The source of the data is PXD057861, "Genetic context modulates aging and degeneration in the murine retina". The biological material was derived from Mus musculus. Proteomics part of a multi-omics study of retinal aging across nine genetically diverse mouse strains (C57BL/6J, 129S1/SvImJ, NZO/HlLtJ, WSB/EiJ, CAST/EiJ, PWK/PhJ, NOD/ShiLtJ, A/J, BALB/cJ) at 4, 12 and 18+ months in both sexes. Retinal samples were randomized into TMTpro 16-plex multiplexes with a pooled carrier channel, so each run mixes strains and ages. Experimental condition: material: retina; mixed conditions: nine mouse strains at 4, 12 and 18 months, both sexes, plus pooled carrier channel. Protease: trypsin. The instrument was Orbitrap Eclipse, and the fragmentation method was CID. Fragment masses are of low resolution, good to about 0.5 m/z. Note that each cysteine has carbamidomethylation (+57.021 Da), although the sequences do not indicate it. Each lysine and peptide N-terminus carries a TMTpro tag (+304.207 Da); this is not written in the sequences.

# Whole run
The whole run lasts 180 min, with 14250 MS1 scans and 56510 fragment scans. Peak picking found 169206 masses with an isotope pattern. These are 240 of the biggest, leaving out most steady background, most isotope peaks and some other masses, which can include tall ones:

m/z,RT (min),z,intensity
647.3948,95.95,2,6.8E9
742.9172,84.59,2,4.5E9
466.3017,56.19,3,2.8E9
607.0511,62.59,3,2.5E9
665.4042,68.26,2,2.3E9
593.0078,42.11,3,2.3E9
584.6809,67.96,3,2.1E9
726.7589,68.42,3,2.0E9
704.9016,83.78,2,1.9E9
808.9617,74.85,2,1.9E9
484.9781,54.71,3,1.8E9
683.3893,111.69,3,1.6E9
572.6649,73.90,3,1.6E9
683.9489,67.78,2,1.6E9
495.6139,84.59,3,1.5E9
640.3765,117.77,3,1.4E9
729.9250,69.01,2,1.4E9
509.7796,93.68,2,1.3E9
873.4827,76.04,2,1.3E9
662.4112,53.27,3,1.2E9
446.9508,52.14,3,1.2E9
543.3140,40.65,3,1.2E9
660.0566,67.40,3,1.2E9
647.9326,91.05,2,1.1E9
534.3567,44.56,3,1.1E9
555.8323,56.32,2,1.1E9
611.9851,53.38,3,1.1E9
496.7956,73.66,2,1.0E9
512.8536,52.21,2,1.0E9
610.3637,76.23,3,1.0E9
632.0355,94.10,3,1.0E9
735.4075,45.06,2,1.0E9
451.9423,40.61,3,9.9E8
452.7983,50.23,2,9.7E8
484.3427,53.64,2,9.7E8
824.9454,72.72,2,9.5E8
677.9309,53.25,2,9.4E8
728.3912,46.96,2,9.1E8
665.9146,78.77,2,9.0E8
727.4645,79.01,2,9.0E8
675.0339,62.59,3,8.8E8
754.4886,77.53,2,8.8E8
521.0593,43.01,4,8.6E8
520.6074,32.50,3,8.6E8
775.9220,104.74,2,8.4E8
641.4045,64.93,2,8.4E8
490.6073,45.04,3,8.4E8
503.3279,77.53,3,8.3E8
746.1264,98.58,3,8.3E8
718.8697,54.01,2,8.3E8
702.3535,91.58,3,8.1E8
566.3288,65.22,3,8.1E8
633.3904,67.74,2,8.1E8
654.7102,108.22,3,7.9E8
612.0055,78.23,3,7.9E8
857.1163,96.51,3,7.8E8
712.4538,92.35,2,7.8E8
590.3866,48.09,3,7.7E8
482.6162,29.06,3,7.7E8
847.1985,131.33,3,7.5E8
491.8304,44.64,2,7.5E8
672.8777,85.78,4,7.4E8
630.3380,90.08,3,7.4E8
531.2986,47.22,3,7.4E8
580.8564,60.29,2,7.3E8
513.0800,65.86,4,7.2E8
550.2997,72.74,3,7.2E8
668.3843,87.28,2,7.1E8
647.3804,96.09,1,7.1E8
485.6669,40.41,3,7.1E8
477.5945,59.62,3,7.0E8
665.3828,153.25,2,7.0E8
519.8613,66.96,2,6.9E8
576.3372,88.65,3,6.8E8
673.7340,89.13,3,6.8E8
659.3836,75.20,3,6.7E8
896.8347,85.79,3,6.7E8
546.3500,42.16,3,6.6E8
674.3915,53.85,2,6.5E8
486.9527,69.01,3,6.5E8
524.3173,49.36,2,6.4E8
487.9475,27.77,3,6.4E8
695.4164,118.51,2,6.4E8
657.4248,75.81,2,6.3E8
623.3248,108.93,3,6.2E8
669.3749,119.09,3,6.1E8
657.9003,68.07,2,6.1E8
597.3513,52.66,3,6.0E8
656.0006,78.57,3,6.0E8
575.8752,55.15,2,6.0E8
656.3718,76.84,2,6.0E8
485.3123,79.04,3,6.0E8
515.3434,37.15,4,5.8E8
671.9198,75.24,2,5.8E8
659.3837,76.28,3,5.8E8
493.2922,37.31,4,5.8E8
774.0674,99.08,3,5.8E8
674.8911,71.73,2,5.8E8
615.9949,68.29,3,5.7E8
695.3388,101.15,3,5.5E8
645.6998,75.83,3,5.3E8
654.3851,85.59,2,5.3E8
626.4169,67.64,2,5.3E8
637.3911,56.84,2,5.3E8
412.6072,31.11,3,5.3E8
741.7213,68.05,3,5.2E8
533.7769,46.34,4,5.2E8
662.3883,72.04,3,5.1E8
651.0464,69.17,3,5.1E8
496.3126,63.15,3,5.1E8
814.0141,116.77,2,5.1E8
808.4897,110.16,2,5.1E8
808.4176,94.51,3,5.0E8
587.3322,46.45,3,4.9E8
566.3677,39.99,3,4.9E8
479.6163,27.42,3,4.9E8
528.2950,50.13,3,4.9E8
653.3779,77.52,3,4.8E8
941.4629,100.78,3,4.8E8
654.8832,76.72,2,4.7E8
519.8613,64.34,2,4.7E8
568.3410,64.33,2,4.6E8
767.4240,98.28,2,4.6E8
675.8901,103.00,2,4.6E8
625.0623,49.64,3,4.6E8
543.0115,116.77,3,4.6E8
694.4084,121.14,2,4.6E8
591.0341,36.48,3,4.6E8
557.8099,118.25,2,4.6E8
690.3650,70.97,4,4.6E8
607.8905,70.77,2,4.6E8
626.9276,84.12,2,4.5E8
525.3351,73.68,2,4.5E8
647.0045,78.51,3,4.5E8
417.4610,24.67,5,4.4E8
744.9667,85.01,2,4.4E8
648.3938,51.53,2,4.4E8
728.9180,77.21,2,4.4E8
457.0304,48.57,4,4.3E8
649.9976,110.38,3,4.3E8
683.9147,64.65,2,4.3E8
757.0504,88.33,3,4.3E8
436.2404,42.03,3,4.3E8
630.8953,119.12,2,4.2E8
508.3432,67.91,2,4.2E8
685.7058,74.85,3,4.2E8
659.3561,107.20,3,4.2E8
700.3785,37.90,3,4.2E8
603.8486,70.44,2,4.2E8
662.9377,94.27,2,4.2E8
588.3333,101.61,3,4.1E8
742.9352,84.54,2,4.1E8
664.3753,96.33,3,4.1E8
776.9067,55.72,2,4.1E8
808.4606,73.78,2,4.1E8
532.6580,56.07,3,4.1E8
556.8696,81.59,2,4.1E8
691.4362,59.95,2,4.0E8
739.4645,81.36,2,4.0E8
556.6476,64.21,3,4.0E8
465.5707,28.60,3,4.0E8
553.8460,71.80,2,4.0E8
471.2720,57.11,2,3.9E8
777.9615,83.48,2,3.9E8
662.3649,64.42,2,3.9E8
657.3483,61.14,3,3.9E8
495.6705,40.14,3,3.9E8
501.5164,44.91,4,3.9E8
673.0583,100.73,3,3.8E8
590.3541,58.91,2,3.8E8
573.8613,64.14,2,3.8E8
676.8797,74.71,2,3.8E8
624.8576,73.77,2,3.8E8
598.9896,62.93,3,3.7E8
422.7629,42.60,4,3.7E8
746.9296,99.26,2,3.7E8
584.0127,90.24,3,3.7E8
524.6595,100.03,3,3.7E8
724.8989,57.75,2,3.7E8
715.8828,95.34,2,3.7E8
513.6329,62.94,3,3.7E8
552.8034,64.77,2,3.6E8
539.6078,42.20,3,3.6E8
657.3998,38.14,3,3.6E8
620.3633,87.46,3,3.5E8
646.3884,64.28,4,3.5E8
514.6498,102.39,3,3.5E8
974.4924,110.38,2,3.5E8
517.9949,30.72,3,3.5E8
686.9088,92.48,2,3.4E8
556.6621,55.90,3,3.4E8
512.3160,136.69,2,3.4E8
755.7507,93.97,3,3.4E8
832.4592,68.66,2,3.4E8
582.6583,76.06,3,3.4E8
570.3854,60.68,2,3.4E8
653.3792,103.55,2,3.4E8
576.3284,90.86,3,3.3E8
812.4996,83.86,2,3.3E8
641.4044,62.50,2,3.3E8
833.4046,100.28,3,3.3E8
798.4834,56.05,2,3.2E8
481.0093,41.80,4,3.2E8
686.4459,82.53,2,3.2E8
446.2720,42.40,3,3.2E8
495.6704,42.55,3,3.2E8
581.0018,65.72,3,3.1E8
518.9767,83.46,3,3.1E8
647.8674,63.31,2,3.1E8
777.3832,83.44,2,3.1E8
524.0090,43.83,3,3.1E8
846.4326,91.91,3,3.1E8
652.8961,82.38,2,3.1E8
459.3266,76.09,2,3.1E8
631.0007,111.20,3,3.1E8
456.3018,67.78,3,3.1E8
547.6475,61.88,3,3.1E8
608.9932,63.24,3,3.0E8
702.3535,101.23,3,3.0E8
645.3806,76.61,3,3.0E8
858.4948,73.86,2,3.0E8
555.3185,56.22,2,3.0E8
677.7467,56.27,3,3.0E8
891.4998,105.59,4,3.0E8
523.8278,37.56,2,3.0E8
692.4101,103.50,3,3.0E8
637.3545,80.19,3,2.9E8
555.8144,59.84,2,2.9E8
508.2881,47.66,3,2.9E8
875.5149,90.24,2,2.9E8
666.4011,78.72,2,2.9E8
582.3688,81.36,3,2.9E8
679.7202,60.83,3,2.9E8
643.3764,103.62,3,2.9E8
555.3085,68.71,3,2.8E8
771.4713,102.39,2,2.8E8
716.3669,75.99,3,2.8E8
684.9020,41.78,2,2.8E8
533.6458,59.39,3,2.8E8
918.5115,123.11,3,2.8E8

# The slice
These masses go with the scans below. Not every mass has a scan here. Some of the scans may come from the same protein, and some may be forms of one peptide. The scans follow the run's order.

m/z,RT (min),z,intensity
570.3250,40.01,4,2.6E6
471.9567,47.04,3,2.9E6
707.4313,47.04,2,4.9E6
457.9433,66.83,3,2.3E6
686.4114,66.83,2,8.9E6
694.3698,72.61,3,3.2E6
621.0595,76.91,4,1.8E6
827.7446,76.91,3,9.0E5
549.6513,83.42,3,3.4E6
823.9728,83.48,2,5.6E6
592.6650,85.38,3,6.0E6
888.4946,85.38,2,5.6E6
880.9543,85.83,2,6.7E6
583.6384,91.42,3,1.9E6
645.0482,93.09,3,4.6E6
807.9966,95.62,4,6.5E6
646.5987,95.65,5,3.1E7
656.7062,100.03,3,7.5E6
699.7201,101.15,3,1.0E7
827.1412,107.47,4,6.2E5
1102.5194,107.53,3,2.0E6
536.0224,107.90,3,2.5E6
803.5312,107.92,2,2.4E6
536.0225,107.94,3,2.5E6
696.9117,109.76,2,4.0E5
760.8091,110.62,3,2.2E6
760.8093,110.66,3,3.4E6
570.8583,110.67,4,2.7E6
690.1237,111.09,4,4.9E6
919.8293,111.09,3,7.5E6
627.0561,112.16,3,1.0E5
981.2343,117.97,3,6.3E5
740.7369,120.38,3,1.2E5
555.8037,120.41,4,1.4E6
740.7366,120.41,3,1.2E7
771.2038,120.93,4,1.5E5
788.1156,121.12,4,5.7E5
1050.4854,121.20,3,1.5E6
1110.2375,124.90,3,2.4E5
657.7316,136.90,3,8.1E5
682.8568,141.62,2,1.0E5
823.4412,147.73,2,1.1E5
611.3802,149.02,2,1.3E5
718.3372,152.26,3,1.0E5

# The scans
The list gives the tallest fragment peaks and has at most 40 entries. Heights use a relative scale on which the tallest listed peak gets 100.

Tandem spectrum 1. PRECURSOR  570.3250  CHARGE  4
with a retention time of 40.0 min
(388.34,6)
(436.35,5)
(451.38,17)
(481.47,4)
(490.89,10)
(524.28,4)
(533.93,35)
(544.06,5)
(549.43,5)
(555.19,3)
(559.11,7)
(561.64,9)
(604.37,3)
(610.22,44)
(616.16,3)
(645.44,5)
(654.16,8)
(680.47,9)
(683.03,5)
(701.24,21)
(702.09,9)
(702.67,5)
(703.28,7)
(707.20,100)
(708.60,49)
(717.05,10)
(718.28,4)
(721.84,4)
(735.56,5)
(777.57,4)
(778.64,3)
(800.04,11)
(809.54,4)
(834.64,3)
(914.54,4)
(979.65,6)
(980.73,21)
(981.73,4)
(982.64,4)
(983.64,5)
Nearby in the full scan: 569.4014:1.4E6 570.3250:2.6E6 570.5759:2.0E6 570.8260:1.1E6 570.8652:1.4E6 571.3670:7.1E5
Fragment ions:
451.38  y1 +K
680.47  y3 +ND
809.54  y4 +E
735.56  b7^2+
490.89  b7^3+
800.04  b8^2+ +E
533.93  b8^3+
914.54  b10^2+ +ND
610.22  b10^3+
979.65  a3
Proposed sequence: RKNPAMYENDK (90%)
Source protein: Cytochrome b-c1 complex subunit 8 (Uqcrq, Q9CQ69)

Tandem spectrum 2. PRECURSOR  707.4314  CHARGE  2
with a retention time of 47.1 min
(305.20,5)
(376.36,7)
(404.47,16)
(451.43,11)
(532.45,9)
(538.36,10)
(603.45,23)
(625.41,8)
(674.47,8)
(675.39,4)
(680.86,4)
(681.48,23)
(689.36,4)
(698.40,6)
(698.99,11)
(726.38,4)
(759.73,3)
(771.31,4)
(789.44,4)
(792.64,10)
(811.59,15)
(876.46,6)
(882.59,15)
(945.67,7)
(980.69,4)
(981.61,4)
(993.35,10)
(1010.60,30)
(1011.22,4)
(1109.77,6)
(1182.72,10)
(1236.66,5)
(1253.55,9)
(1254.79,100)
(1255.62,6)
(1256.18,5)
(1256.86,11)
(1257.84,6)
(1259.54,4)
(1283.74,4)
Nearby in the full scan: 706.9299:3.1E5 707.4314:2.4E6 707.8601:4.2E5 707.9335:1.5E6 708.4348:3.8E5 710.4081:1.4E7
Fragment ions:
451.43  y1 +K
538.36  y2 +S
625.41  y3 +S
811.59  y5 +VS
882.59  y6 +A
1010.60  y7 +Q
404.47  b1 +V
532.45  b2 +Q
603.45  b3 +A
789.44  b5 +VS
876.46  b6 +S
945.67  b7-18
376.36  a1
674.47  a4
698.40  p-18^2+
Proposed sequence: VQAVSSSK (99%)
Source protein: Histone H1.1 (H1-1, P43275)

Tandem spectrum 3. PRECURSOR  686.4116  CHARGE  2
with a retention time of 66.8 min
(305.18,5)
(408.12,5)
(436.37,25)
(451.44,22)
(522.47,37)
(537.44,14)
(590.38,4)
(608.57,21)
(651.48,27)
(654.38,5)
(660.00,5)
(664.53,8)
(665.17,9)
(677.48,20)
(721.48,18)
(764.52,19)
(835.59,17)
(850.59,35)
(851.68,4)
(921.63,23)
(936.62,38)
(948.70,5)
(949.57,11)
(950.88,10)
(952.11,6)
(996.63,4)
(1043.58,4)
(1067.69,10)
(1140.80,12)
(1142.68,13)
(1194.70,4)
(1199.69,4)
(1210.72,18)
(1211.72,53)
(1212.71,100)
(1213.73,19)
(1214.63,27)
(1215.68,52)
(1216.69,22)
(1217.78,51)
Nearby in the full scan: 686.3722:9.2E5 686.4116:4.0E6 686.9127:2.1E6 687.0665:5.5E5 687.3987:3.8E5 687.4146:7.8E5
Fragment ions:
451.44  y1 +K
522.47  y2 +A
651.48  y3 +E
764.52  y4 +L
835.59  y5 +A
936.62  y6 +T
436.37  b1 +M
537.44  b2 +T
608.57  b3 +A
721.48  b4 +L
850.59  b5 +E
921.63  b6 +A
590.38  b3-18
677.48  p-18^2+
851.68  b5 isotope
Proposed sequence: MTALEAK (99%)
Source protein: Lupus La protein homolog (Ssb, P32067)

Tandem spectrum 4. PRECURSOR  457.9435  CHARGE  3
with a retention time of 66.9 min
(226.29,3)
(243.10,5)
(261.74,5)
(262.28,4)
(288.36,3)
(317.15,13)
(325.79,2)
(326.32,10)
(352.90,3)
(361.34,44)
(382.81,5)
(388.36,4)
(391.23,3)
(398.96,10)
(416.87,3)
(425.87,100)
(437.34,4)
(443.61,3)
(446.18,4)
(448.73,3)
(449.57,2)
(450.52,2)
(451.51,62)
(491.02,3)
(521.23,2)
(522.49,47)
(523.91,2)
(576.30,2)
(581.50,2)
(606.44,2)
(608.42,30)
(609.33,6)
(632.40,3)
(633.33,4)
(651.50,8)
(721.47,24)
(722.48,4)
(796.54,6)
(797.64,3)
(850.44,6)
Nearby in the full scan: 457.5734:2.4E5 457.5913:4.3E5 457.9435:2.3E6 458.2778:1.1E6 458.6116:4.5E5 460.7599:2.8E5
The same neutral mass as scan 3, in a different charge state and at about the same time. The peaks in common include scan 3's b3, b4, b5, y1, y2 and y3.
Fragment ions:
451.51  y1 +K
226.29  y1^2+
522.49  y2 +A
261.74  y2^2+
651.50  y3 +E
326.32  y3^2+
382.81  y4^2+ +L
608.42  b3 +MTA
721.47  b4 +L
361.34  b4^2+
850.44  b5 +E
425.87  b5^2+
416.87  b5-18^2+
609.33  b3 isotope
722.48  b4 isotope
Proposed sequence: MTALEAK (90%)
Source protein: Lupus La protein homolog (Ssb, P32067)

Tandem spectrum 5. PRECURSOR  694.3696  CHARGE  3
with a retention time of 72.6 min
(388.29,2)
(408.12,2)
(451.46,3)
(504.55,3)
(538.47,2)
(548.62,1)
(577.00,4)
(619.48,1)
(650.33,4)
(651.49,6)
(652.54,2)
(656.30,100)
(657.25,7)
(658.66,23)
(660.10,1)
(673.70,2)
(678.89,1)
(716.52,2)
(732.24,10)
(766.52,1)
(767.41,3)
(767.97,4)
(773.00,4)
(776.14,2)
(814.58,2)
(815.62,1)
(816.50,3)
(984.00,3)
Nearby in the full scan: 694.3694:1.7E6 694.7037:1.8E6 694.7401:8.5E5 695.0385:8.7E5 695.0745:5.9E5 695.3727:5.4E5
Fragment ions:
577.00  b10^2+
658.66  b11^2+ +Y
732.24  b12^2+ +F
767.41  b13^2+ +A
656.30  b14^3+ +K
451.46  a2
Proposed sequence: SSGPYGGGGQYFAKP (90%)
Source protein: Heterogeneous nuclear ribonucleoprotein A1 (Hnrnpa1, P49312)

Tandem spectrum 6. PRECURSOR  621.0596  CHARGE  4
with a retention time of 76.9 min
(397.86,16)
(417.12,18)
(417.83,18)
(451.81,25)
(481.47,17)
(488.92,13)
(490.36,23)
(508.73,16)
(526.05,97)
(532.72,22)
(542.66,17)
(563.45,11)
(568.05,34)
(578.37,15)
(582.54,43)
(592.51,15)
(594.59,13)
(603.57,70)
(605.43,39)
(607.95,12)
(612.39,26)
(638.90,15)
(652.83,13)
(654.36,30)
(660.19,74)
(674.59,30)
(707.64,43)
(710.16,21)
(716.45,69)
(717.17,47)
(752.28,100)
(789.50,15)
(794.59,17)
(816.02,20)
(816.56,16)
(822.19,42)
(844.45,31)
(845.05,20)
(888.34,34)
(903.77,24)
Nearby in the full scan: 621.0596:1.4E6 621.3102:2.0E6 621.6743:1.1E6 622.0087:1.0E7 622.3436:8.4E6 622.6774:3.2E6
Fragment ions:
605.43  y5
488.92  y8^2+ +HYA
568.05  y10^2+ +AS
603.57  y11^2+ +A
660.19  y12^2+ +L
716.45  y13^2+ +L
752.28  y14^2+ +A
816.02  y15^2+ +Q
844.45  y16^2+ +G
563.45  y16^3+
888.34  y17^2+ +S
592.51  y17^3+
578.37  b3 +SAD
638.90  b10^2+
674.59  b11^2+ +A
710.16  b12^2+ +A
822.19  b14^2+ +SH
903.77  b15^2+ +Y
Proposed sequence: SADESGQALLAASHYASDEVR (99%)
Source protein: Spectrin alpha chain, non-erythrocytic 1 (Sptan1, P16546)

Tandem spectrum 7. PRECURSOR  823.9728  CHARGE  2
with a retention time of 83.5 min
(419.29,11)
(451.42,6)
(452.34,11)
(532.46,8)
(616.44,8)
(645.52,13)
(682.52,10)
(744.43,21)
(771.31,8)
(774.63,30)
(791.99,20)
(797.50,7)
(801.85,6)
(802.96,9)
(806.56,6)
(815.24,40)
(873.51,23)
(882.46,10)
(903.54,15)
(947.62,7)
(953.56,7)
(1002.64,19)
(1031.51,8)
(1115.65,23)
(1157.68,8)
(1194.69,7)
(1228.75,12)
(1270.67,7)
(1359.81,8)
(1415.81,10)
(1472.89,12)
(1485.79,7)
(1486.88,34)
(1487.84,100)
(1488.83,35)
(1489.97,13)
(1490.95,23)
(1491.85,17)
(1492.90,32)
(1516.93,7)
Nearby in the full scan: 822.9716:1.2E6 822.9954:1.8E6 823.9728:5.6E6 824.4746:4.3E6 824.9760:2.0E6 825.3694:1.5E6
Fragment ions:
616.44  y6
744.43  y7 +Q
873.51  y8 +E
1002.64  y9 +E
1115.65  y10 +L
1228.75  y11 +L
419.29  b1 +N
532.46  b2 +L
645.52  b3 +L
774.63  b4 +E
903.54  b5 +E
1031.51  b6 +Q
1359.81  b10
1472.89  b11 +L
1157.68  b8-18
1270.67  b9-18
815.24  p-18^2+
Proposed sequence: NLLEEQGSIALR (99%)
Source protein: Spectrin alpha chain, non-erythrocytic 1 (Sptan1, P16546)

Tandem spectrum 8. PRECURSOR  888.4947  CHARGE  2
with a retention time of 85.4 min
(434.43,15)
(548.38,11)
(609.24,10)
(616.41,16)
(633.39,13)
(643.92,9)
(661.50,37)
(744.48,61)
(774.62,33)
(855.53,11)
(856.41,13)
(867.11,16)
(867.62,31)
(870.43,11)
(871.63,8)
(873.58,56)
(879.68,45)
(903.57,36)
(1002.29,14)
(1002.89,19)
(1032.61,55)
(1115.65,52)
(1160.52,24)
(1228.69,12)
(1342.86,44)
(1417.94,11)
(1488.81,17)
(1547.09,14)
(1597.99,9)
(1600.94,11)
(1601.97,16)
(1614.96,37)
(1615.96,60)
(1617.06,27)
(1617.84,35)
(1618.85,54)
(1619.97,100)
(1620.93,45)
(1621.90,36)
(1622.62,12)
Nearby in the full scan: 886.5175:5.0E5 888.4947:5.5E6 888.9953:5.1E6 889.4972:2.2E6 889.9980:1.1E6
Against scan 7, this peptide measures about 129.04 Da heavier. Shared peaks include scan 7's y6, y7, y8, y10 and y11. Moved by the same mass: scan 7's b1 to 548.38 (b2 here), b2 to 661.50 (b3 here), b3 to 774.62 (b4 here), b4 to 903.57 (b5 here), b5 to 1032.61 (b6 here).
Fragment ions:
616.41  y6
744.48  y7 +Q
873.58  y8 +E
1115.65  y10 +LE
1228.69  y11 +L
1342.86  y12 +N
434.43  b1 +E
548.38  b2 +N
661.50  b3 +L
774.62  b4 +L
903.57  b5 +E
1032.61  b6 +E
1417.94  b10
1488.81  b11 +A
1601.97  b12 +L
855.53  y8-18
633.39  a3
879.68  p-18^2+
Proposed sequence: ENLLEEQGSIALR (99%)
Source protein: Spectrin alpha chain, non-erythrocytic 1 (Sptan1, P16546)

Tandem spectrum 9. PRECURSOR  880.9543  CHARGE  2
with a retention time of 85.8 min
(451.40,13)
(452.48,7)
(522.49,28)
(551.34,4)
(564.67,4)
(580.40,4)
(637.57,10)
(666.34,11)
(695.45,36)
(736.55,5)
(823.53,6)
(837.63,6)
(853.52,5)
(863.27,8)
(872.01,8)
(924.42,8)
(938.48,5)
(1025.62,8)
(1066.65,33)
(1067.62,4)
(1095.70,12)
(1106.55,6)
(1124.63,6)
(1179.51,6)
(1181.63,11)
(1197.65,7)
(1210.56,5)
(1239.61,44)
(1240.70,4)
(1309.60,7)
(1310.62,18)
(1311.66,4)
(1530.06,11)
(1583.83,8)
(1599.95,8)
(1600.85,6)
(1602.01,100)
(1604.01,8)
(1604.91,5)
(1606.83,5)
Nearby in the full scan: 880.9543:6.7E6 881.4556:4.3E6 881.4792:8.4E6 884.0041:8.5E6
Fragment ions:
451.40  y1 +K
837.63  y4 +SWI
1095.70  y6 +EE
1210.56  y7 +D
551.34  b2 +MD
666.34  b3 +D
924.42  b5 +EE
1197.65  b7 +SW
1310.62  b8 +I
1179.51  b7-18
872.01  p-18^2+
1311.66  b8 isotope
Proposed sequence: MDDEESWIK (98%)
Source protein: Spectrin alpha chain, non-erythrocytic 1 (Sptan1, P16546)

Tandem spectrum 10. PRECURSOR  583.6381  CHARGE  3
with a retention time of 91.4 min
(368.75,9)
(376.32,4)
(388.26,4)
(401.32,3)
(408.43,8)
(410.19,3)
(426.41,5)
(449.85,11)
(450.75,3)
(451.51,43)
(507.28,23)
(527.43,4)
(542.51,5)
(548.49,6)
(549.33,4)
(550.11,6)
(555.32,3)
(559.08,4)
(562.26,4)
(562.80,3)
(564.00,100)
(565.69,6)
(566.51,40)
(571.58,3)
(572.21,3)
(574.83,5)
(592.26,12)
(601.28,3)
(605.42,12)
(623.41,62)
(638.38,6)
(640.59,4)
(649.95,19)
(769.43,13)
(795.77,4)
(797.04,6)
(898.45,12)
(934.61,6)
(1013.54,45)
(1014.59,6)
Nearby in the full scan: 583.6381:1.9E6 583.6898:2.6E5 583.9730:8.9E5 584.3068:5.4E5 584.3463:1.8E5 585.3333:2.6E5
Fragment ions:
451.51  y1 +K
566.51  y2 +D
623.41  y3 +G
368.75  y4^2+ +L
426.41  y5^2+ +D
376.32  b1 +A
638.38  b3 +FD
769.43  b4 +M
898.45  b5 +E
449.85  b5^2+
1013.54  b6 +D
507.28  b6^2+
564.00  b7^2+ +L
592.26  b8^2+ +G
649.95  b9^2+ +D
1014.59  b6 isotope
Proposed sequence: AFDMEDLGDK (99%)
Source protein: CDGSH iron-sulfur domain-containing protein 1 (Cisd1, Q91WS0)

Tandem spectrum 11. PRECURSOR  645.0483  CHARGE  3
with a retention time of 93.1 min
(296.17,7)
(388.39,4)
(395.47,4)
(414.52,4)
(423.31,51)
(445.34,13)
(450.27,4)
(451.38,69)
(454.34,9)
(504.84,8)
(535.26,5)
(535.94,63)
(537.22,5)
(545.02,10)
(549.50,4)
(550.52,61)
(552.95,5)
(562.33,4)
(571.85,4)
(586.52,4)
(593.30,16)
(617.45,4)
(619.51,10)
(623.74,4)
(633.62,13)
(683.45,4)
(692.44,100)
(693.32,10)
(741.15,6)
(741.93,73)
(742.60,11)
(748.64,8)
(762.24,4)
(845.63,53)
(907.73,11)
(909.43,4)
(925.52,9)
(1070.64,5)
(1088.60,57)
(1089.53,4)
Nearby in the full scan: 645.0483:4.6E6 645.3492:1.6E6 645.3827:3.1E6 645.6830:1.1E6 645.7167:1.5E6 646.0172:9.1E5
Fragment ions:
451.38  y1 +K
550.52  y2 +V
748.64  y4 +VV
845.63  y5 +P
423.31  y5^2+
504.84  y6^2+ +Y
549.50  b2 +ML
925.52  b6
1088.60  b7 +Y
545.02  b7^2+
593.30  b8^2+ +P
692.44  b10^2+ +VV
741.93  b11^2+ +V
454.34  b6-18^2+
1070.64  b7-18
535.94  b7-18^2+
683.45  b10-18^2+
1089.53  b7 isotope
Proposed sequence: MLSSTTYPVVVK (99%)
Source protein: Synapsin-1 (Syn1, O88935)

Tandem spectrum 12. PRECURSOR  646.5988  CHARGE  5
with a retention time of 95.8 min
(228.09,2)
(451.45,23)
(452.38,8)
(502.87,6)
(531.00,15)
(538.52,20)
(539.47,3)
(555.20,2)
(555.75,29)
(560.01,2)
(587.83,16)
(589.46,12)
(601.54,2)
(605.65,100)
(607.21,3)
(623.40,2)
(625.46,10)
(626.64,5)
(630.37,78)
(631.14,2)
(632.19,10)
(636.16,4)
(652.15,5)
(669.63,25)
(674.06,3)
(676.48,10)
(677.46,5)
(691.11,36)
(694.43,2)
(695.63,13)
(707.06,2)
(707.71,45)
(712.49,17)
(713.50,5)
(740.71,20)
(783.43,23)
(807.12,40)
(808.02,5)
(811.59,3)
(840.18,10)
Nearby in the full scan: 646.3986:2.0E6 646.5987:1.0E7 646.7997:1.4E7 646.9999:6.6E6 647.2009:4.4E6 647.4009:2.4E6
Against scan 2, the neutral mass is about 1815.11 Da heavier. Recurring here: that scan's y1, y2, y3 and y5.
Fragment ions:
451.45  y1 +K
538.52  y2 +S
625.46  y3 +S
712.49  y4 +S
811.59  y5 +V
555.75  y8^2+ +VQA
669.63  b4^2+
632.19  b10^3+
707.71  b12^3+ +LI
740.71  b13^3+ +V
783.43  b14^3+ +Q
807.12  b15^3+ +A
452.38  y1 isotope
539.47  y2 isotope
626.64  y3 isotope
713.50  y4 isotope
Proposed sequence: KKPAGPSVSELIVQAVSSSK (99%)
Source protein: Histone H1.1 (H1-1, P43275)

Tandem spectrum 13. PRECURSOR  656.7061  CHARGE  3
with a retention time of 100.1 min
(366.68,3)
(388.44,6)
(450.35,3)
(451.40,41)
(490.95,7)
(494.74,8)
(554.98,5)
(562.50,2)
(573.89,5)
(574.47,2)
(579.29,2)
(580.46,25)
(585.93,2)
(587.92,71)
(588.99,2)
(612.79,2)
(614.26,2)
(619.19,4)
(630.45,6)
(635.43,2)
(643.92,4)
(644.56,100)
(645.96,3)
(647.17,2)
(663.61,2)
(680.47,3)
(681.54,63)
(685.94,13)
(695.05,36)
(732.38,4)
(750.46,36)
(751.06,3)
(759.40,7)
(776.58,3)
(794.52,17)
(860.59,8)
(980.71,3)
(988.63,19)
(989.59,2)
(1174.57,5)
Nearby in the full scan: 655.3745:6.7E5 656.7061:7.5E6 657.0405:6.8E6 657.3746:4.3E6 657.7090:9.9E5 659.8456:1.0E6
Fragment ions:
451.40  y1 +K
580.46  y2 +E
681.54  y3 +T
794.52  y4 +I
980.71  y5 +W
490.95  y5^2+
554.98  y6^2+ +Q
732.38  b4
860.59  b5 +Q
988.63  b6 +Q
1174.57  b7 +W
587.92  b7^2+
644.56  b8^2+ +I
695.05  b9^2+ +T
759.40  b10^2+ +E
562.50  y2-18
776.58  y4-18
685.94  b9-18^2+
750.46  b10-18^2+
989.59  b6 isotope
Proposed sequence: ANELQQWITEK (99%)
Source protein: Spectrin alpha chain, non-erythrocytic 1 (Sptan1, P16546)

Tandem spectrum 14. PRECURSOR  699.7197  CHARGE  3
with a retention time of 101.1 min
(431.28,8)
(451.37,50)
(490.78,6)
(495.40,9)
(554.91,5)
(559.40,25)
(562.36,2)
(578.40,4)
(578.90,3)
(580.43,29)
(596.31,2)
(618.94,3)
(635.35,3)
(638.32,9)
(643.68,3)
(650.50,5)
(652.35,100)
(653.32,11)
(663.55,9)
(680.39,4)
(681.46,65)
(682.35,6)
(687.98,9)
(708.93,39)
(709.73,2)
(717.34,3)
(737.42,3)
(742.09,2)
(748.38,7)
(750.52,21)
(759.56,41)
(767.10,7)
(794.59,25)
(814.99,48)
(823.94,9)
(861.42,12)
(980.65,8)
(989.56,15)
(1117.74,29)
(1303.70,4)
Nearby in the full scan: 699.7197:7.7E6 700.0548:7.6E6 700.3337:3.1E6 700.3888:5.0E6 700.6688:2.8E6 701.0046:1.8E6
Against scan 13, this peptide measures about 129.04 Da heavier. Shared peaks include scan 13's y1, y2, y3, y4, y5, y5^2+ and y6^2+. Shifted by that mass, divided by the ion's charge: that scan's b4 to 861.42 (b5 here), b5 to 989.56 (b6 here), b6 to 1117.74 (b7 here), b7 to 1303.70 (b8 here), b7^2+ to 652.35 (b8^2+ here).
Fragment ions:
451.37  y1 +K
580.43  y2 +E
681.46  y3 +T
794.59  y4 +I
980.65  y5 +W
490.78  y5^2+
554.91  y6^2+ +Q
618.94  y7^2+ +Q
748.38  b4
861.42  b5 +L
431.28  b5^2+
989.56  b6 +Q
495.40  b6^2+
1117.74  b7 +Q
559.40  b7^2+
1303.70  b8 +W
652.35  b8^2+
708.93  b9^2+ +I
759.56  b10^2+ +T
562.36  y2-18
750.52  b10-18^2+
814.99  b11-18^2+
682.35  y3 isotope
Proposed sequence: EANELQQWITEK (99%)
Source protein: Spectrin alpha chain, non-erythrocytic 1 (Sptan1, P16546)

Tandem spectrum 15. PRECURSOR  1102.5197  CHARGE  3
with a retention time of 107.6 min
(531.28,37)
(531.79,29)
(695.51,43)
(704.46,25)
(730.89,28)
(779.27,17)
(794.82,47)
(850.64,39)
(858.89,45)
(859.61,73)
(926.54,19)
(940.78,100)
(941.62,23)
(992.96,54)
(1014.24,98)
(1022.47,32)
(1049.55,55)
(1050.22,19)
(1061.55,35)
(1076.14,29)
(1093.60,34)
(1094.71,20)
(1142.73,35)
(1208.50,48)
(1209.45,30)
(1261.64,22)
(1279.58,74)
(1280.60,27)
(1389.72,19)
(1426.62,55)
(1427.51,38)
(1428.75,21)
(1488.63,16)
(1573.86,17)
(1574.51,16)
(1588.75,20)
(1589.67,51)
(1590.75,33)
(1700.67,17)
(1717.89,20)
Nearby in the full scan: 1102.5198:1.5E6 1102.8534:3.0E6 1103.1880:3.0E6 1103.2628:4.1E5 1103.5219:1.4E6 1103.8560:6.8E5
Fragment ions:
779.27  y6
1022.47  y8 +NE
1093.60  y9 +A
1208.50  y10 +D
1279.58  y11 +A
1426.62  y12 +F
1589.67  y13 +Y
1717.89  y14 +Q
859.61  y14^2+
704.46  b3 +RQD
1061.55  b6 +LED
531.28  b6^2+
1261.64  b8 +SL
1389.72  b9 +Q
695.51  b9^2+
730.89  b10^2+ +A
1588.75  b11 +Q
858.89  b12^2+ +Q
940.78  b13^2+ +Y
1014.24  b14^2+ +F
1049.55  b15^2+ +A
1142.73  b17^2+ +DA
1700.67  y14-17
1094.71  y9 isotope
1209.45  y10 isotope
1280.60  y11 isotope
1427.51  y12 isotope
1590.75  y13 isotope
Proposed sequence: RQDLEDSLQAQQYFADANEAESWMR (99%)
Source protein: Spectrin alpha chain, non-erythrocytic 1 (Sptan1, P16546)

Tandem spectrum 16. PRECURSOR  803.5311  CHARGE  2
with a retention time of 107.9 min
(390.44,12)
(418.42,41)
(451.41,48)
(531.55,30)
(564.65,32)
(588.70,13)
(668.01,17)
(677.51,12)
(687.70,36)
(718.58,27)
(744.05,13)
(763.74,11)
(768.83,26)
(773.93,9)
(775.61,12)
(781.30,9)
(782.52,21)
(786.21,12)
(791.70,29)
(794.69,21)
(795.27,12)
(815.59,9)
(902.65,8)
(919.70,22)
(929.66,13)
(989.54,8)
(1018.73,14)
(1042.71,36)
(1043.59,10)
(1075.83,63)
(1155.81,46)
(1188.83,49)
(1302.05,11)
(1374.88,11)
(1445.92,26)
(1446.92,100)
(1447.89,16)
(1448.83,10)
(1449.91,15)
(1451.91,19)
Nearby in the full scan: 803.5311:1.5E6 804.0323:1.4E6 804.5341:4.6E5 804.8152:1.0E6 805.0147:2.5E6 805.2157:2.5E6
Fragment ions:
451.41  y1 +K
564.65  y2 +L
677.51  y3 +L
791.70  y4 +N
919.70  y5 +Q
1018.73  y6 +V
1075.83  y7 +G
1188.83  y8 +I
418.42  b1 +L
531.55  b2 +I
588.70  b3 +G
687.70  b4 +V
815.59  b5 +Q
929.66  b6 +N
1042.71  b7 +L
1155.81  b8 +L
902.65  y5-17
390.44  a1
794.69  p-18^2+
1043.59  b7 isotope
Proposed sequence: LIGVQNLLK (99%)
Source protein: Spectrin alpha chain, non-erythrocytic 1 (Sptan1, P16546)

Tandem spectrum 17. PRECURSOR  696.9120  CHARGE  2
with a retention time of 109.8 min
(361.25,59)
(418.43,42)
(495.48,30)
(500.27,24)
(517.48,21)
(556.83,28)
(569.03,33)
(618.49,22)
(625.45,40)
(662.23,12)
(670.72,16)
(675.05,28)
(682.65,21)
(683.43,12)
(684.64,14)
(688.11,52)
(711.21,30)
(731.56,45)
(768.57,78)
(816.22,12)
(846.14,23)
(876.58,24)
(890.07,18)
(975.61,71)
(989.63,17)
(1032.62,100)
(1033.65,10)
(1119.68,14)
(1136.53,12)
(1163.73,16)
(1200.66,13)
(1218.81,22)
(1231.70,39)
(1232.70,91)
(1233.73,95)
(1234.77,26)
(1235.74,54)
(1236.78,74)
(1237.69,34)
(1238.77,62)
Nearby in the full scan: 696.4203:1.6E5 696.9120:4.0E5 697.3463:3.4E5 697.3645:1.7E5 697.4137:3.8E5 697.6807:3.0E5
Fragment ions:
361.25  y3 +SVR
876.58  y7
975.61  y8 +V
418.43  b1 +L
517.48  b2 +V
618.49  b3 +T
731.56  b4 +L
1032.62  b6 +WD
1119.68  b7 +S
1218.81  b8 +V
688.11  p-18^2+
1033.65  b6 isotope
Proposed sequence: LVTLWDSVR (99%)
Source protein: Isoform 4 of Disks large homolog 2 (Dlg2, Q91XM9-4) (or a close relative)

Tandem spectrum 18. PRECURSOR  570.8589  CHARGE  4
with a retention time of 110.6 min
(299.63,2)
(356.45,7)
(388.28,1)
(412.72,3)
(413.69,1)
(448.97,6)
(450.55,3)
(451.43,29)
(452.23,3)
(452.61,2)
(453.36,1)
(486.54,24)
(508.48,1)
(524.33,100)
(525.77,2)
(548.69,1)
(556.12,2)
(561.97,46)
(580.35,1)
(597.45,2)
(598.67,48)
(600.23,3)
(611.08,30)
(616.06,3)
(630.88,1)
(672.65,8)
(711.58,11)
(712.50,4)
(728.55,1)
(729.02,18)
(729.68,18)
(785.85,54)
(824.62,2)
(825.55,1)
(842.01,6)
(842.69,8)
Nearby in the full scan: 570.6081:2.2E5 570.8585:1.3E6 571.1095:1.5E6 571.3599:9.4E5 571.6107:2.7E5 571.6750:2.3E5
Fragment ions:
451.43  y1 +K
598.67  y2 +F
711.58  y3 +L
356.45  y3^2+
412.72  y4^2+ +I
616.06  b5^2+
672.65  b6^2+ +L
729.02  b7^2+ +L
785.85  b8^2+ +I
842.01  b9^2+ +L
452.23  y1 isotope
712.50  y3 isotope
Proposed sequence: YKDTNLLILFK (99%)
Source protein: Lupus La protein homolog (Ssb, P32067)

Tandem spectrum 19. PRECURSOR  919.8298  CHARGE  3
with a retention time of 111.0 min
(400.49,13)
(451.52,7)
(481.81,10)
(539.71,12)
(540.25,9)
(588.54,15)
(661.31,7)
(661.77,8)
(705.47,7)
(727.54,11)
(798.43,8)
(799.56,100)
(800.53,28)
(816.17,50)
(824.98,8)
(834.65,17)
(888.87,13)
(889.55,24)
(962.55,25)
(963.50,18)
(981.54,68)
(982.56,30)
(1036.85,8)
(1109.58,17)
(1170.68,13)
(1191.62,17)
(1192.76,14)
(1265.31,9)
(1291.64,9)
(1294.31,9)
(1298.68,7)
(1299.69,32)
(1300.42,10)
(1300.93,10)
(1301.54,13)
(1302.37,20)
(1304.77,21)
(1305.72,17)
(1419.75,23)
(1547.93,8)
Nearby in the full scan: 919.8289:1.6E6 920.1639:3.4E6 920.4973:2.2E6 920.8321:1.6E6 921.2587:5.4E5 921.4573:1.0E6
Fragment ions:
451.52  y1 +K
588.54  y2 +H
799.56  y4 +PN
400.49  y4^2+
962.55  y5 +Y
481.81  y5^2+
1109.58  y6 +F
727.54  y9^2+ +DQT
888.87  y12^2+ +PLI
1170.68  y17^2+
705.47  b4
981.54  b6 +EF
1191.62  b8 +PL
1304.77  b9 +I
1419.75  b10 +D
1547.93  b11 +Q
824.98  b12^2+ +T
816.17  b12-18^2+
800.53  y4 isotope
982.56  b6 isotope
1192.76  b8 isotope
1305.72  b9 isotope
Proposed sequence: LGTEEFPLIDQTFYPNHK (99%)
Source protein: Synapsin-1 (Syn1, O88935)

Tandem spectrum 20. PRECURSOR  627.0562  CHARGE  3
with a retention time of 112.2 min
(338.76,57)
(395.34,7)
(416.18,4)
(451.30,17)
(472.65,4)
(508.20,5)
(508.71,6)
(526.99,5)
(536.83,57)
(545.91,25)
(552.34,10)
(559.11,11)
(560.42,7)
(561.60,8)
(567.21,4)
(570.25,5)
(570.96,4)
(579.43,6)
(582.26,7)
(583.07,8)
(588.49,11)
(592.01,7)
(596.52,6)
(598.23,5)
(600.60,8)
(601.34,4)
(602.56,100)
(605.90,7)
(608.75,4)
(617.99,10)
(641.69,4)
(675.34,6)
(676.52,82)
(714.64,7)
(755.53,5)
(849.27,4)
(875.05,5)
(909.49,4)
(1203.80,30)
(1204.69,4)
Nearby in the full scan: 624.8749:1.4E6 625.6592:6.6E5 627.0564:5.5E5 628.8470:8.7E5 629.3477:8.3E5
Fragment ions:
451.30  y1 +K
579.43  y2 +Q
676.52  y3 +P
338.76  y3^2+
395.34  y4^2+ +L
545.91  b7^2+
1203.80  b8 +L
602.56  b8^2+
536.83  b7-18^2+
1204.69  b8 isotope
Proposed sequence: LEPVVTFLPQK (85%)
Source protein: Telomerase Cajal body protein 1 (Wrap53, Q8VC51)

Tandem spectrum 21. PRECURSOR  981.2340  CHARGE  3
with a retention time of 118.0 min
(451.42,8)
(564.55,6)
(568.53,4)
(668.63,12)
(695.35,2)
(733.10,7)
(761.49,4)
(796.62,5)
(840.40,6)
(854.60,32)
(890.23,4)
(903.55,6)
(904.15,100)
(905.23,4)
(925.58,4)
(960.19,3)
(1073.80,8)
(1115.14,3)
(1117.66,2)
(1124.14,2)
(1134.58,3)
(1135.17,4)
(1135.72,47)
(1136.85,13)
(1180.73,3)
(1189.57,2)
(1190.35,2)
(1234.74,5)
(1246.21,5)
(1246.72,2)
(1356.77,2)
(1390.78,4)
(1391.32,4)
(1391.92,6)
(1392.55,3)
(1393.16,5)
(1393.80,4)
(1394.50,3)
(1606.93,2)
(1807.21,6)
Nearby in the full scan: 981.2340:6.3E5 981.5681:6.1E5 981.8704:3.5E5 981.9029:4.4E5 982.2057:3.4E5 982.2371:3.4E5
Fragment ions:
451.42  y1 +K
564.55  y2 +I
796.62  y4 +TM
925.58  y5 +E
1135.72  y7 +PL
568.53  y7^2+
1234.74  y8 +V
1606.93  y11 +EGW
668.63  b6^2+
733.10  b7^2+ +E
761.49  b8^2+ +G
854.60  b9^2+ +W
1807.21  b10 +V
904.15  b10^2+
1073.80  b13^2+ +PLE
1124.14  b14^2+ +T
1117.66  y7-18
1180.73  b15-18^2+
1136.85  y7 isotope
Proposed sequence: EQIKLDEGWVPLETMIK (99%)
Source protein: Lupus La protein homolog (Ssb, P32067)

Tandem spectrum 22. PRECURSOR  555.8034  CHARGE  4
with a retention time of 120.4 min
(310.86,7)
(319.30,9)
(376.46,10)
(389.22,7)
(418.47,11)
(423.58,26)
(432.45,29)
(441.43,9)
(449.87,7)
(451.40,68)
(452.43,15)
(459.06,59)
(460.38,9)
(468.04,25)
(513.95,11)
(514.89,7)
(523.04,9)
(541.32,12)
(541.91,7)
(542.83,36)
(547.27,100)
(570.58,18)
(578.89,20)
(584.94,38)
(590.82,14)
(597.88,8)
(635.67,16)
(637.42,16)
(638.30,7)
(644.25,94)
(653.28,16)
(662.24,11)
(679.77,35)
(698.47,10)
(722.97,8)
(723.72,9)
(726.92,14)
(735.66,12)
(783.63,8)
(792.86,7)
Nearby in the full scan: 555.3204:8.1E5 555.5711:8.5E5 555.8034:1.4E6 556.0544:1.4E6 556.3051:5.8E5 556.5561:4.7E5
Fragment ions:
451.40  y1 +K
637.42  y2 +W
319.30  y2^2+
376.46  y3^2+ +N
449.87  y4^2+ +F
513.95  y5^2+ +Q
570.58  y6^2+ +L
644.25  y7^2+ +F
679.77  y8^2+ +A
722.97  y9^2+ +S
418.47  b1 +L
468.04  b6^2+
541.32  b7^2+ +F
597.88  b8^2+ +L
735.66  b10^2+ +QF
459.06  b6-18^2+
783.63  b11-18^2+
662.24  b3 or b9^2+
452.43  y1 isotope
638.30  y2 isotope
Proposed sequence: LDENSAFLQFNWK (99%)
Source protein: Spectrin alpha chain, non-erythrocytic 1 (Sptan1, P16546)

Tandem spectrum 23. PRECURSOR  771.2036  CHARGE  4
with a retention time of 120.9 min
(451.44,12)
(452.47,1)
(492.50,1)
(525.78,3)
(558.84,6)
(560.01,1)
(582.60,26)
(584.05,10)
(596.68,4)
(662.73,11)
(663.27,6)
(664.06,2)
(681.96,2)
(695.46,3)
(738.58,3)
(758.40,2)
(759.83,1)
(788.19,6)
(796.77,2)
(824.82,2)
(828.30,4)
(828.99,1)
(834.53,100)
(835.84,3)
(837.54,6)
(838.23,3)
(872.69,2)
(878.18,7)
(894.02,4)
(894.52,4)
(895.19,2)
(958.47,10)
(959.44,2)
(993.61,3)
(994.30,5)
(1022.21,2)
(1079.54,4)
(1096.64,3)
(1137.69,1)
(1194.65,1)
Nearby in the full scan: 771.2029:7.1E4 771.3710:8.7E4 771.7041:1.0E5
Fragment ions:
451.44  y1 +K
582.60  y2 +M
695.46  y3 +L
1096.64  y7
584.05  b5^2+
738.58  b8^2+ +PVL
788.19  b9^2+ +V
837.54  b10^2+ +V
894.02  b11^2+ +I
993.61  b13^2+ +QA
834.53  b18^3+
958.47  b12^2+ or y15^2+
452.47  y1 isotope
Proposed sequence: NPAFKPVLVVIQAGDDNLMK (99%)
Source protein: Monofunctional C1-tetrahydrofolate synthase, mitochondrial (Mthfd1l, Q3V3R1)

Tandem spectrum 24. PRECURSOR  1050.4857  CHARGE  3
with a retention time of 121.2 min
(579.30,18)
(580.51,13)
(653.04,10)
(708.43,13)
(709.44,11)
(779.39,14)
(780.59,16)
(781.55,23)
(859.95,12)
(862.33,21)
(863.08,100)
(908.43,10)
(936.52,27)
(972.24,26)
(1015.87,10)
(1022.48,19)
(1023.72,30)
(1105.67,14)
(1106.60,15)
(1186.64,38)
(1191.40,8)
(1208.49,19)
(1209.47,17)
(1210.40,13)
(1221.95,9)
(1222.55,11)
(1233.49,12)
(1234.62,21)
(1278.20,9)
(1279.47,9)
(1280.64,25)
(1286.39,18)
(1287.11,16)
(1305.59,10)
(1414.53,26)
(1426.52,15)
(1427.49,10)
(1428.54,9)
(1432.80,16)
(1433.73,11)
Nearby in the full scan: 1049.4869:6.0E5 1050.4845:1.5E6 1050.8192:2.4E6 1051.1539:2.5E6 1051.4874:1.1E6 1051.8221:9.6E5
Compared with scan 15, the neutral mass is about 156.10 Da lighter. The peaks in common include that scan's y6, y8, y10, y11 and y12. Moved by the same mass: scan 15's b8 to 1105.67 (b7 here), b11 to 1432.80 (b10 here).
Fragment ions:
579.30  y4
708.43  y5 +E
779.39  y6 +A
908.43  y7 +E
1022.48  y8 +N
1208.49  y10 +DA
1279.47  y11 +A
1426.52  y12 +F
1105.67  b7
1432.80  b10 +QAQ
1221.95  b19^2+
1286.39  b20^2+ +E
1209.47  y10 isotope
1427.49  y12 isotope
1433.73  b10 isotope
Proposed sequence: QDLEDSLQAQQYFADANEAESWMR (90%)
Source protein: Spectrin alpha chain, non-erythrocytic 1 (Sptan1, P16546)

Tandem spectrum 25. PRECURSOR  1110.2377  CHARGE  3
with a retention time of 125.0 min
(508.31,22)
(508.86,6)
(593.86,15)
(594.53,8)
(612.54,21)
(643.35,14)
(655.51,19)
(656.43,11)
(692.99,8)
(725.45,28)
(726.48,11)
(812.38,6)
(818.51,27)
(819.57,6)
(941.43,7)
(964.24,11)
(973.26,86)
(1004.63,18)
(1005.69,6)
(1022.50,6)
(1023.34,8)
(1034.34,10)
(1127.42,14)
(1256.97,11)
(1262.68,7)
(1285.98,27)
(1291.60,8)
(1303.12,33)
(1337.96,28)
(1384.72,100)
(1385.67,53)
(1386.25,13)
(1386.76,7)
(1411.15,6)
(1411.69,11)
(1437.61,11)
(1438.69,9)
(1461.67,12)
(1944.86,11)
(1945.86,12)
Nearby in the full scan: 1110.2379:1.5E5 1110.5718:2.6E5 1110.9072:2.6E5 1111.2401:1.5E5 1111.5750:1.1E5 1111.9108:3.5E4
Fragment ions:
508.31  y2 +GK
655.51  y3 +F
818.51  y4 +Y
1004.63  y5 +W
1262.68  y7 +EE
1461.67  y9 +QA
1944.86  y14
973.26  y14^2+
1022.50  y15^2+ +V
1303.12  y20^2+
612.54  b3 +SGY
725.45  b4 +I
593.86  b8^2+
643.35  b9^2+ +V
1384.72  b10 +V
692.99  b10^2+
1034.34  b17^2+
1337.96  b21^2+
1411.69  b22^2+ +F
964.24  y14-18^2+
656.43  y3 isotope
726.48  b4 isotope
819.57  y4 isotope
1385.67  b10 isotope
1945.86  y14 isotope
Proposed sequence: SGYIPSNYVVPADSIQAEEWYFGK (90%)
Source protein: Tyrosine-protein kinase Yes (Yes1, Q04736)

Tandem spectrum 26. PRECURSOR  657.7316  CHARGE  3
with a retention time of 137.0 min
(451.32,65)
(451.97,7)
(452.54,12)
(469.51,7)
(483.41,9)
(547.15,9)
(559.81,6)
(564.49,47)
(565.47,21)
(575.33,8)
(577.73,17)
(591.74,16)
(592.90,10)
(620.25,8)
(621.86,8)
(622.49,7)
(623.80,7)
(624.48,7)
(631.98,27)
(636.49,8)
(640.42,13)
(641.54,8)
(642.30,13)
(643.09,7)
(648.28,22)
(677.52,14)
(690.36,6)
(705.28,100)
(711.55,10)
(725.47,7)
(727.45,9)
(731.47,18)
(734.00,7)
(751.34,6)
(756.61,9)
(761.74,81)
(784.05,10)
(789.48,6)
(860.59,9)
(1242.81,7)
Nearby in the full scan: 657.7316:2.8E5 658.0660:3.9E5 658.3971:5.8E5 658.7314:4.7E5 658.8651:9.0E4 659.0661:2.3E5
Fragment ions: none
Proposed sequence: unassigned

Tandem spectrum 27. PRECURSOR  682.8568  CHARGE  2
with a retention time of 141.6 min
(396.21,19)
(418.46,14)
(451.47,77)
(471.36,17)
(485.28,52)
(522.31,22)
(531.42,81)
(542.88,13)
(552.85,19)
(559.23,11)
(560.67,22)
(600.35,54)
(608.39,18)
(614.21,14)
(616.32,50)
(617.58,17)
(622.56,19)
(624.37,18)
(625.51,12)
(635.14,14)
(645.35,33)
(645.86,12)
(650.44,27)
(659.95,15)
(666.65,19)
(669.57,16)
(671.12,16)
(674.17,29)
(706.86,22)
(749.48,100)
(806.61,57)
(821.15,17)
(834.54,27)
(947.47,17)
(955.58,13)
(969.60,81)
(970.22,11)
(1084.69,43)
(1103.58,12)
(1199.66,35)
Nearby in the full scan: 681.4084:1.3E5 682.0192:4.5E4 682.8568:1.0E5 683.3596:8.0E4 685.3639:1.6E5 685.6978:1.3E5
Fragment ions:
396.21  y3 +DDF
559.23  y4 +Y
616.32  y5 +G
947.47  y8 +LFA
418.46  b1 +L
531.42  b2 +L
749.48  b4 +FA
806.61  b5 +G
969.60  b6 +Y
1084.69  b7 +D
1199.66  b8 +D
650.44  a3
674.17  p-18^2+
Proposed sequence: LLFAGYDDF (99%)
Source protein: Guanine nucleotide-binding protein G(I)/G(S)/G(T) subunit beta-3 (Gnb3, Q61011)

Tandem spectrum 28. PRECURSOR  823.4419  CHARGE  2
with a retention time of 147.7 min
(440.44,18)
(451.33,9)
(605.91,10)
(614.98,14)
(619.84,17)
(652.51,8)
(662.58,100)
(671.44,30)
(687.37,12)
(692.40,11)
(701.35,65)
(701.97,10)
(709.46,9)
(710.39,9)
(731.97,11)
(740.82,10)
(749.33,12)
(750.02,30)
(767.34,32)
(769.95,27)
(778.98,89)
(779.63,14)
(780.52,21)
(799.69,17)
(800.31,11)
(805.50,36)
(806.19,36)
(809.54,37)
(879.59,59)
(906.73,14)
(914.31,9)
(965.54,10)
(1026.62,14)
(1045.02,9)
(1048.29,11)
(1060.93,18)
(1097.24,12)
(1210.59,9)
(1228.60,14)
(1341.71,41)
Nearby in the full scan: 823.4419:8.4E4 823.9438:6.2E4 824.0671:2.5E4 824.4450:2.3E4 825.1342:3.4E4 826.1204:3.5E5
Fragment ions:
767.34  y7
709.46  b4
780.52  b5 +A
879.59  b6 +V
1026.62  b7 +F
1228.60  b9 +DS
1341.71  b10 +I
749.33  y7-18
692.40  b4-17
1210.59  b9-18
Proposed sequence: GSIFAVFDSIQSA (99%)
Source protein: Lupus La protein homolog (Ssb, P32067)

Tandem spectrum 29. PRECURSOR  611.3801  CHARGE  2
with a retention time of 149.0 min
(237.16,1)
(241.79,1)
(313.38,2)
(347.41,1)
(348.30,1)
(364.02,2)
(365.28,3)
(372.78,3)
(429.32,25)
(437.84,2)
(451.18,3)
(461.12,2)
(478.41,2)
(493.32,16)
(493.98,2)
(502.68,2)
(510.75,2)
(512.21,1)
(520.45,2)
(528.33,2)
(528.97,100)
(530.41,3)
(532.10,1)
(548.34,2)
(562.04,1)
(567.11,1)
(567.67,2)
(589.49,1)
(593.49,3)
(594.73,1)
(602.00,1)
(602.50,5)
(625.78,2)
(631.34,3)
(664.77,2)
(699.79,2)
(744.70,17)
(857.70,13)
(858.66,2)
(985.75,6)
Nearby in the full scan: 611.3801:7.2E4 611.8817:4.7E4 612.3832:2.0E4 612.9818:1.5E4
Fragment ions:
365.28  y3 +QAF
478.41  y4 +L
744.70  b4
857.70  b5 +L
985.75  b6 +Q
602.50  p-18^2+
858.66  b5 isotope
Proposed sequence: INVLLQAF (99%)
Source protein: U5 small nuclear ribonucleoprotein 200 kDa helicase (Snrnp200, Q6P4T2)

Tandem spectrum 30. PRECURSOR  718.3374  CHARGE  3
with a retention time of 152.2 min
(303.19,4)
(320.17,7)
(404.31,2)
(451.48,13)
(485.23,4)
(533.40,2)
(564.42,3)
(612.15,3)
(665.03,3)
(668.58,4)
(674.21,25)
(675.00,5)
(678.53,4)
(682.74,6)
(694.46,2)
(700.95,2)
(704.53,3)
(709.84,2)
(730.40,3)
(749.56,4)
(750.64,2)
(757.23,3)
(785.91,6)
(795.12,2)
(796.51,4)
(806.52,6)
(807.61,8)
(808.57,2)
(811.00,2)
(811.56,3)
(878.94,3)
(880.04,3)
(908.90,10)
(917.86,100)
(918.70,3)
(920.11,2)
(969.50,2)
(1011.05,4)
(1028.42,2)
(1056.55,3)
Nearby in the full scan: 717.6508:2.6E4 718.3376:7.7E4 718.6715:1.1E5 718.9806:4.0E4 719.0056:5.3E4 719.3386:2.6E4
Fragment ions:
320.17  y2 +WD
533.40  y4 +NV
807.61  y6 +NC
678.53  b3 +LLF
749.56  b4 +A
806.52  b5 +G
674.21  b9^2+
811.00  b11^2+ +NC
917.86  b13^2+ +NV
908.90  b13-18^2+ or b13-17^2+
750.64  b4 isotope
808.57  y6 isotope
Proposed sequence: LLFAGYDDFNCNVWD (90%)
Source protein: Guanine nucleotide-binding protein G(I)/G(S)/G(T) subunit beta-3 (Gnb3, Q61011)

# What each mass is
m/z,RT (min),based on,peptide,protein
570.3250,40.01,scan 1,RKNPAMYENDK,Uqcrq
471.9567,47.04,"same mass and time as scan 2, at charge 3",VQAVSSSK,H1-1
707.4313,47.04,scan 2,VQAVSSSK,H1-1
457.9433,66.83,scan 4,MTALEAK,Ssb
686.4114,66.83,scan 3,MTALEAK,Ssb
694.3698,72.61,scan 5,SSGPYGGGGQYFAKP,Hnrnpa1
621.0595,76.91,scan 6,SADESGQALLAASHYASDEVR,Sptan1
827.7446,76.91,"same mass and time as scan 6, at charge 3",SADESGQALLAASHYASDEVR,Sptan1
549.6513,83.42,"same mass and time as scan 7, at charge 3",NLLEEQGSIALR,Sptan1
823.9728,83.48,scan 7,NLLEEQGSIALR,Sptan1
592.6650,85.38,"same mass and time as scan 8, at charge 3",ENLLEEQGSIALR,Sptan1
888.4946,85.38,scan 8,ENLLEEQGSIALR,Sptan1
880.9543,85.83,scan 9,MDDEESWIK,Sptan1
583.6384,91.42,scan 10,AFDMEDLGDK,Cisd1
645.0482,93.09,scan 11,MLSSTTYPVVVK,Syn1
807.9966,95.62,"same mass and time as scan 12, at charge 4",KKPAGPSVSELIVQAVSSSK,H1-1
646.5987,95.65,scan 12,KKPAGPSVSELIVQAVSSSK,H1-1
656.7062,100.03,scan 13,ANELQQWITEK,Sptan1
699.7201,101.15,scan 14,EANELQQWITEK,Sptan1
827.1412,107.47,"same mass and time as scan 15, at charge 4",RQDLEDSLQAQQYFADANEAESWMR,Sptan1
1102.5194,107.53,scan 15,RQDLEDSLQAQQYFADANEAESWMR,Sptan1
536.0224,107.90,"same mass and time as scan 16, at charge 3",LIGVQNLLK,Sptan1
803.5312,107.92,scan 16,LIGVQNLLK,Sptan1
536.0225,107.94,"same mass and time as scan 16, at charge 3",LIGVQNLLK,Sptan1
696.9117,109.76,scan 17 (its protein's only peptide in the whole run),LVTLWDSVR,Dlg2 (or a close relative) (rests on one peptide)
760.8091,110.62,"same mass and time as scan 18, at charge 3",YKDTNLLILFK,Ssb
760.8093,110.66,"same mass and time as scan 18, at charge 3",YKDTNLLILFK,Ssb
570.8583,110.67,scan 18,YKDTNLLILFK,Ssb
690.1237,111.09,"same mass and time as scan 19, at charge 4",LGTEEFPLIDQTFYPNHK,Syn1
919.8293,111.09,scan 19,LGTEEFPLIDQTFYPNHK,Syn1
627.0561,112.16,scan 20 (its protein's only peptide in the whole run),LEPVVTFLPQK,Wrap53 (rests on one peptide)
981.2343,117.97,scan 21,EQIKLDEGWVPLETMIK,Ssb
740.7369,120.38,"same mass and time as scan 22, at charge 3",LDENSAFLQFNWK,Sptan1
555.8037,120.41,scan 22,LDENSAFLQFNWK,Sptan1
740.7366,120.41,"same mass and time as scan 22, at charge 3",LDENSAFLQFNWK,Sptan1
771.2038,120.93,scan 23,NPAFKPVLVVIQAGDDNLMK,Mthfd1l
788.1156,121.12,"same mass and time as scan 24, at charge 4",QDLEDSLQAQQYFADANEAESWMR,Sptan1
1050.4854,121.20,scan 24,QDLEDSLQAQQYFADANEAESWMR,Sptan1
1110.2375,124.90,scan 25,SGYIPSNYVVPADSIQAEEWYFGK,Yes1
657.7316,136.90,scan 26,unknown,-
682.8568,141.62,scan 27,LLFAGYDDF,Gnb3
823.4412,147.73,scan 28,GSIFAVFDSIQSA,Ssb
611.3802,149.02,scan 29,INVLLQAF,Snrnp200
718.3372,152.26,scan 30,LLFAGYDDFNCNVWD,Gnb3

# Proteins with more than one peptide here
- Scans 2 and 12: 2 peptides of Histone H1.1 (H1-1, P43275). These scans cover residues 35-54 of its 213 residues.
- Scans 3, 4, 18, 21 and 28: 4 peptides of Lupus La protein homolog (Ssb, P32067). These scans cover residues 10-16, 38-54, 152-164 and 175-185 of its 415 residues.
- Scans 6, 7, 8, 9, 13, 14, 15, 16, 22 and 24: 10 peptides of Spectrin alpha chain, non-erythrocytic 1 (Sptan1, P16546). These scans cover residues 419-439, 816-824, 883-907, 1033-1045, 1099-1110, 1773-1781 and 1972-1984 of its 2472 residues.
- Scans 11 and 19: 2 peptides of Synapsin-1 (Syn1, O88935). These scans cover residues 239-256 and 258-269 of its 706 residues.
- Scans 27 and 30: 2 peptides of Guanine nucleotide-binding protein G(I)/G(S)/G(T) subunit beta-3 (Gnb3, Q61011). These scans cover residues 284-298 of its 340 residues.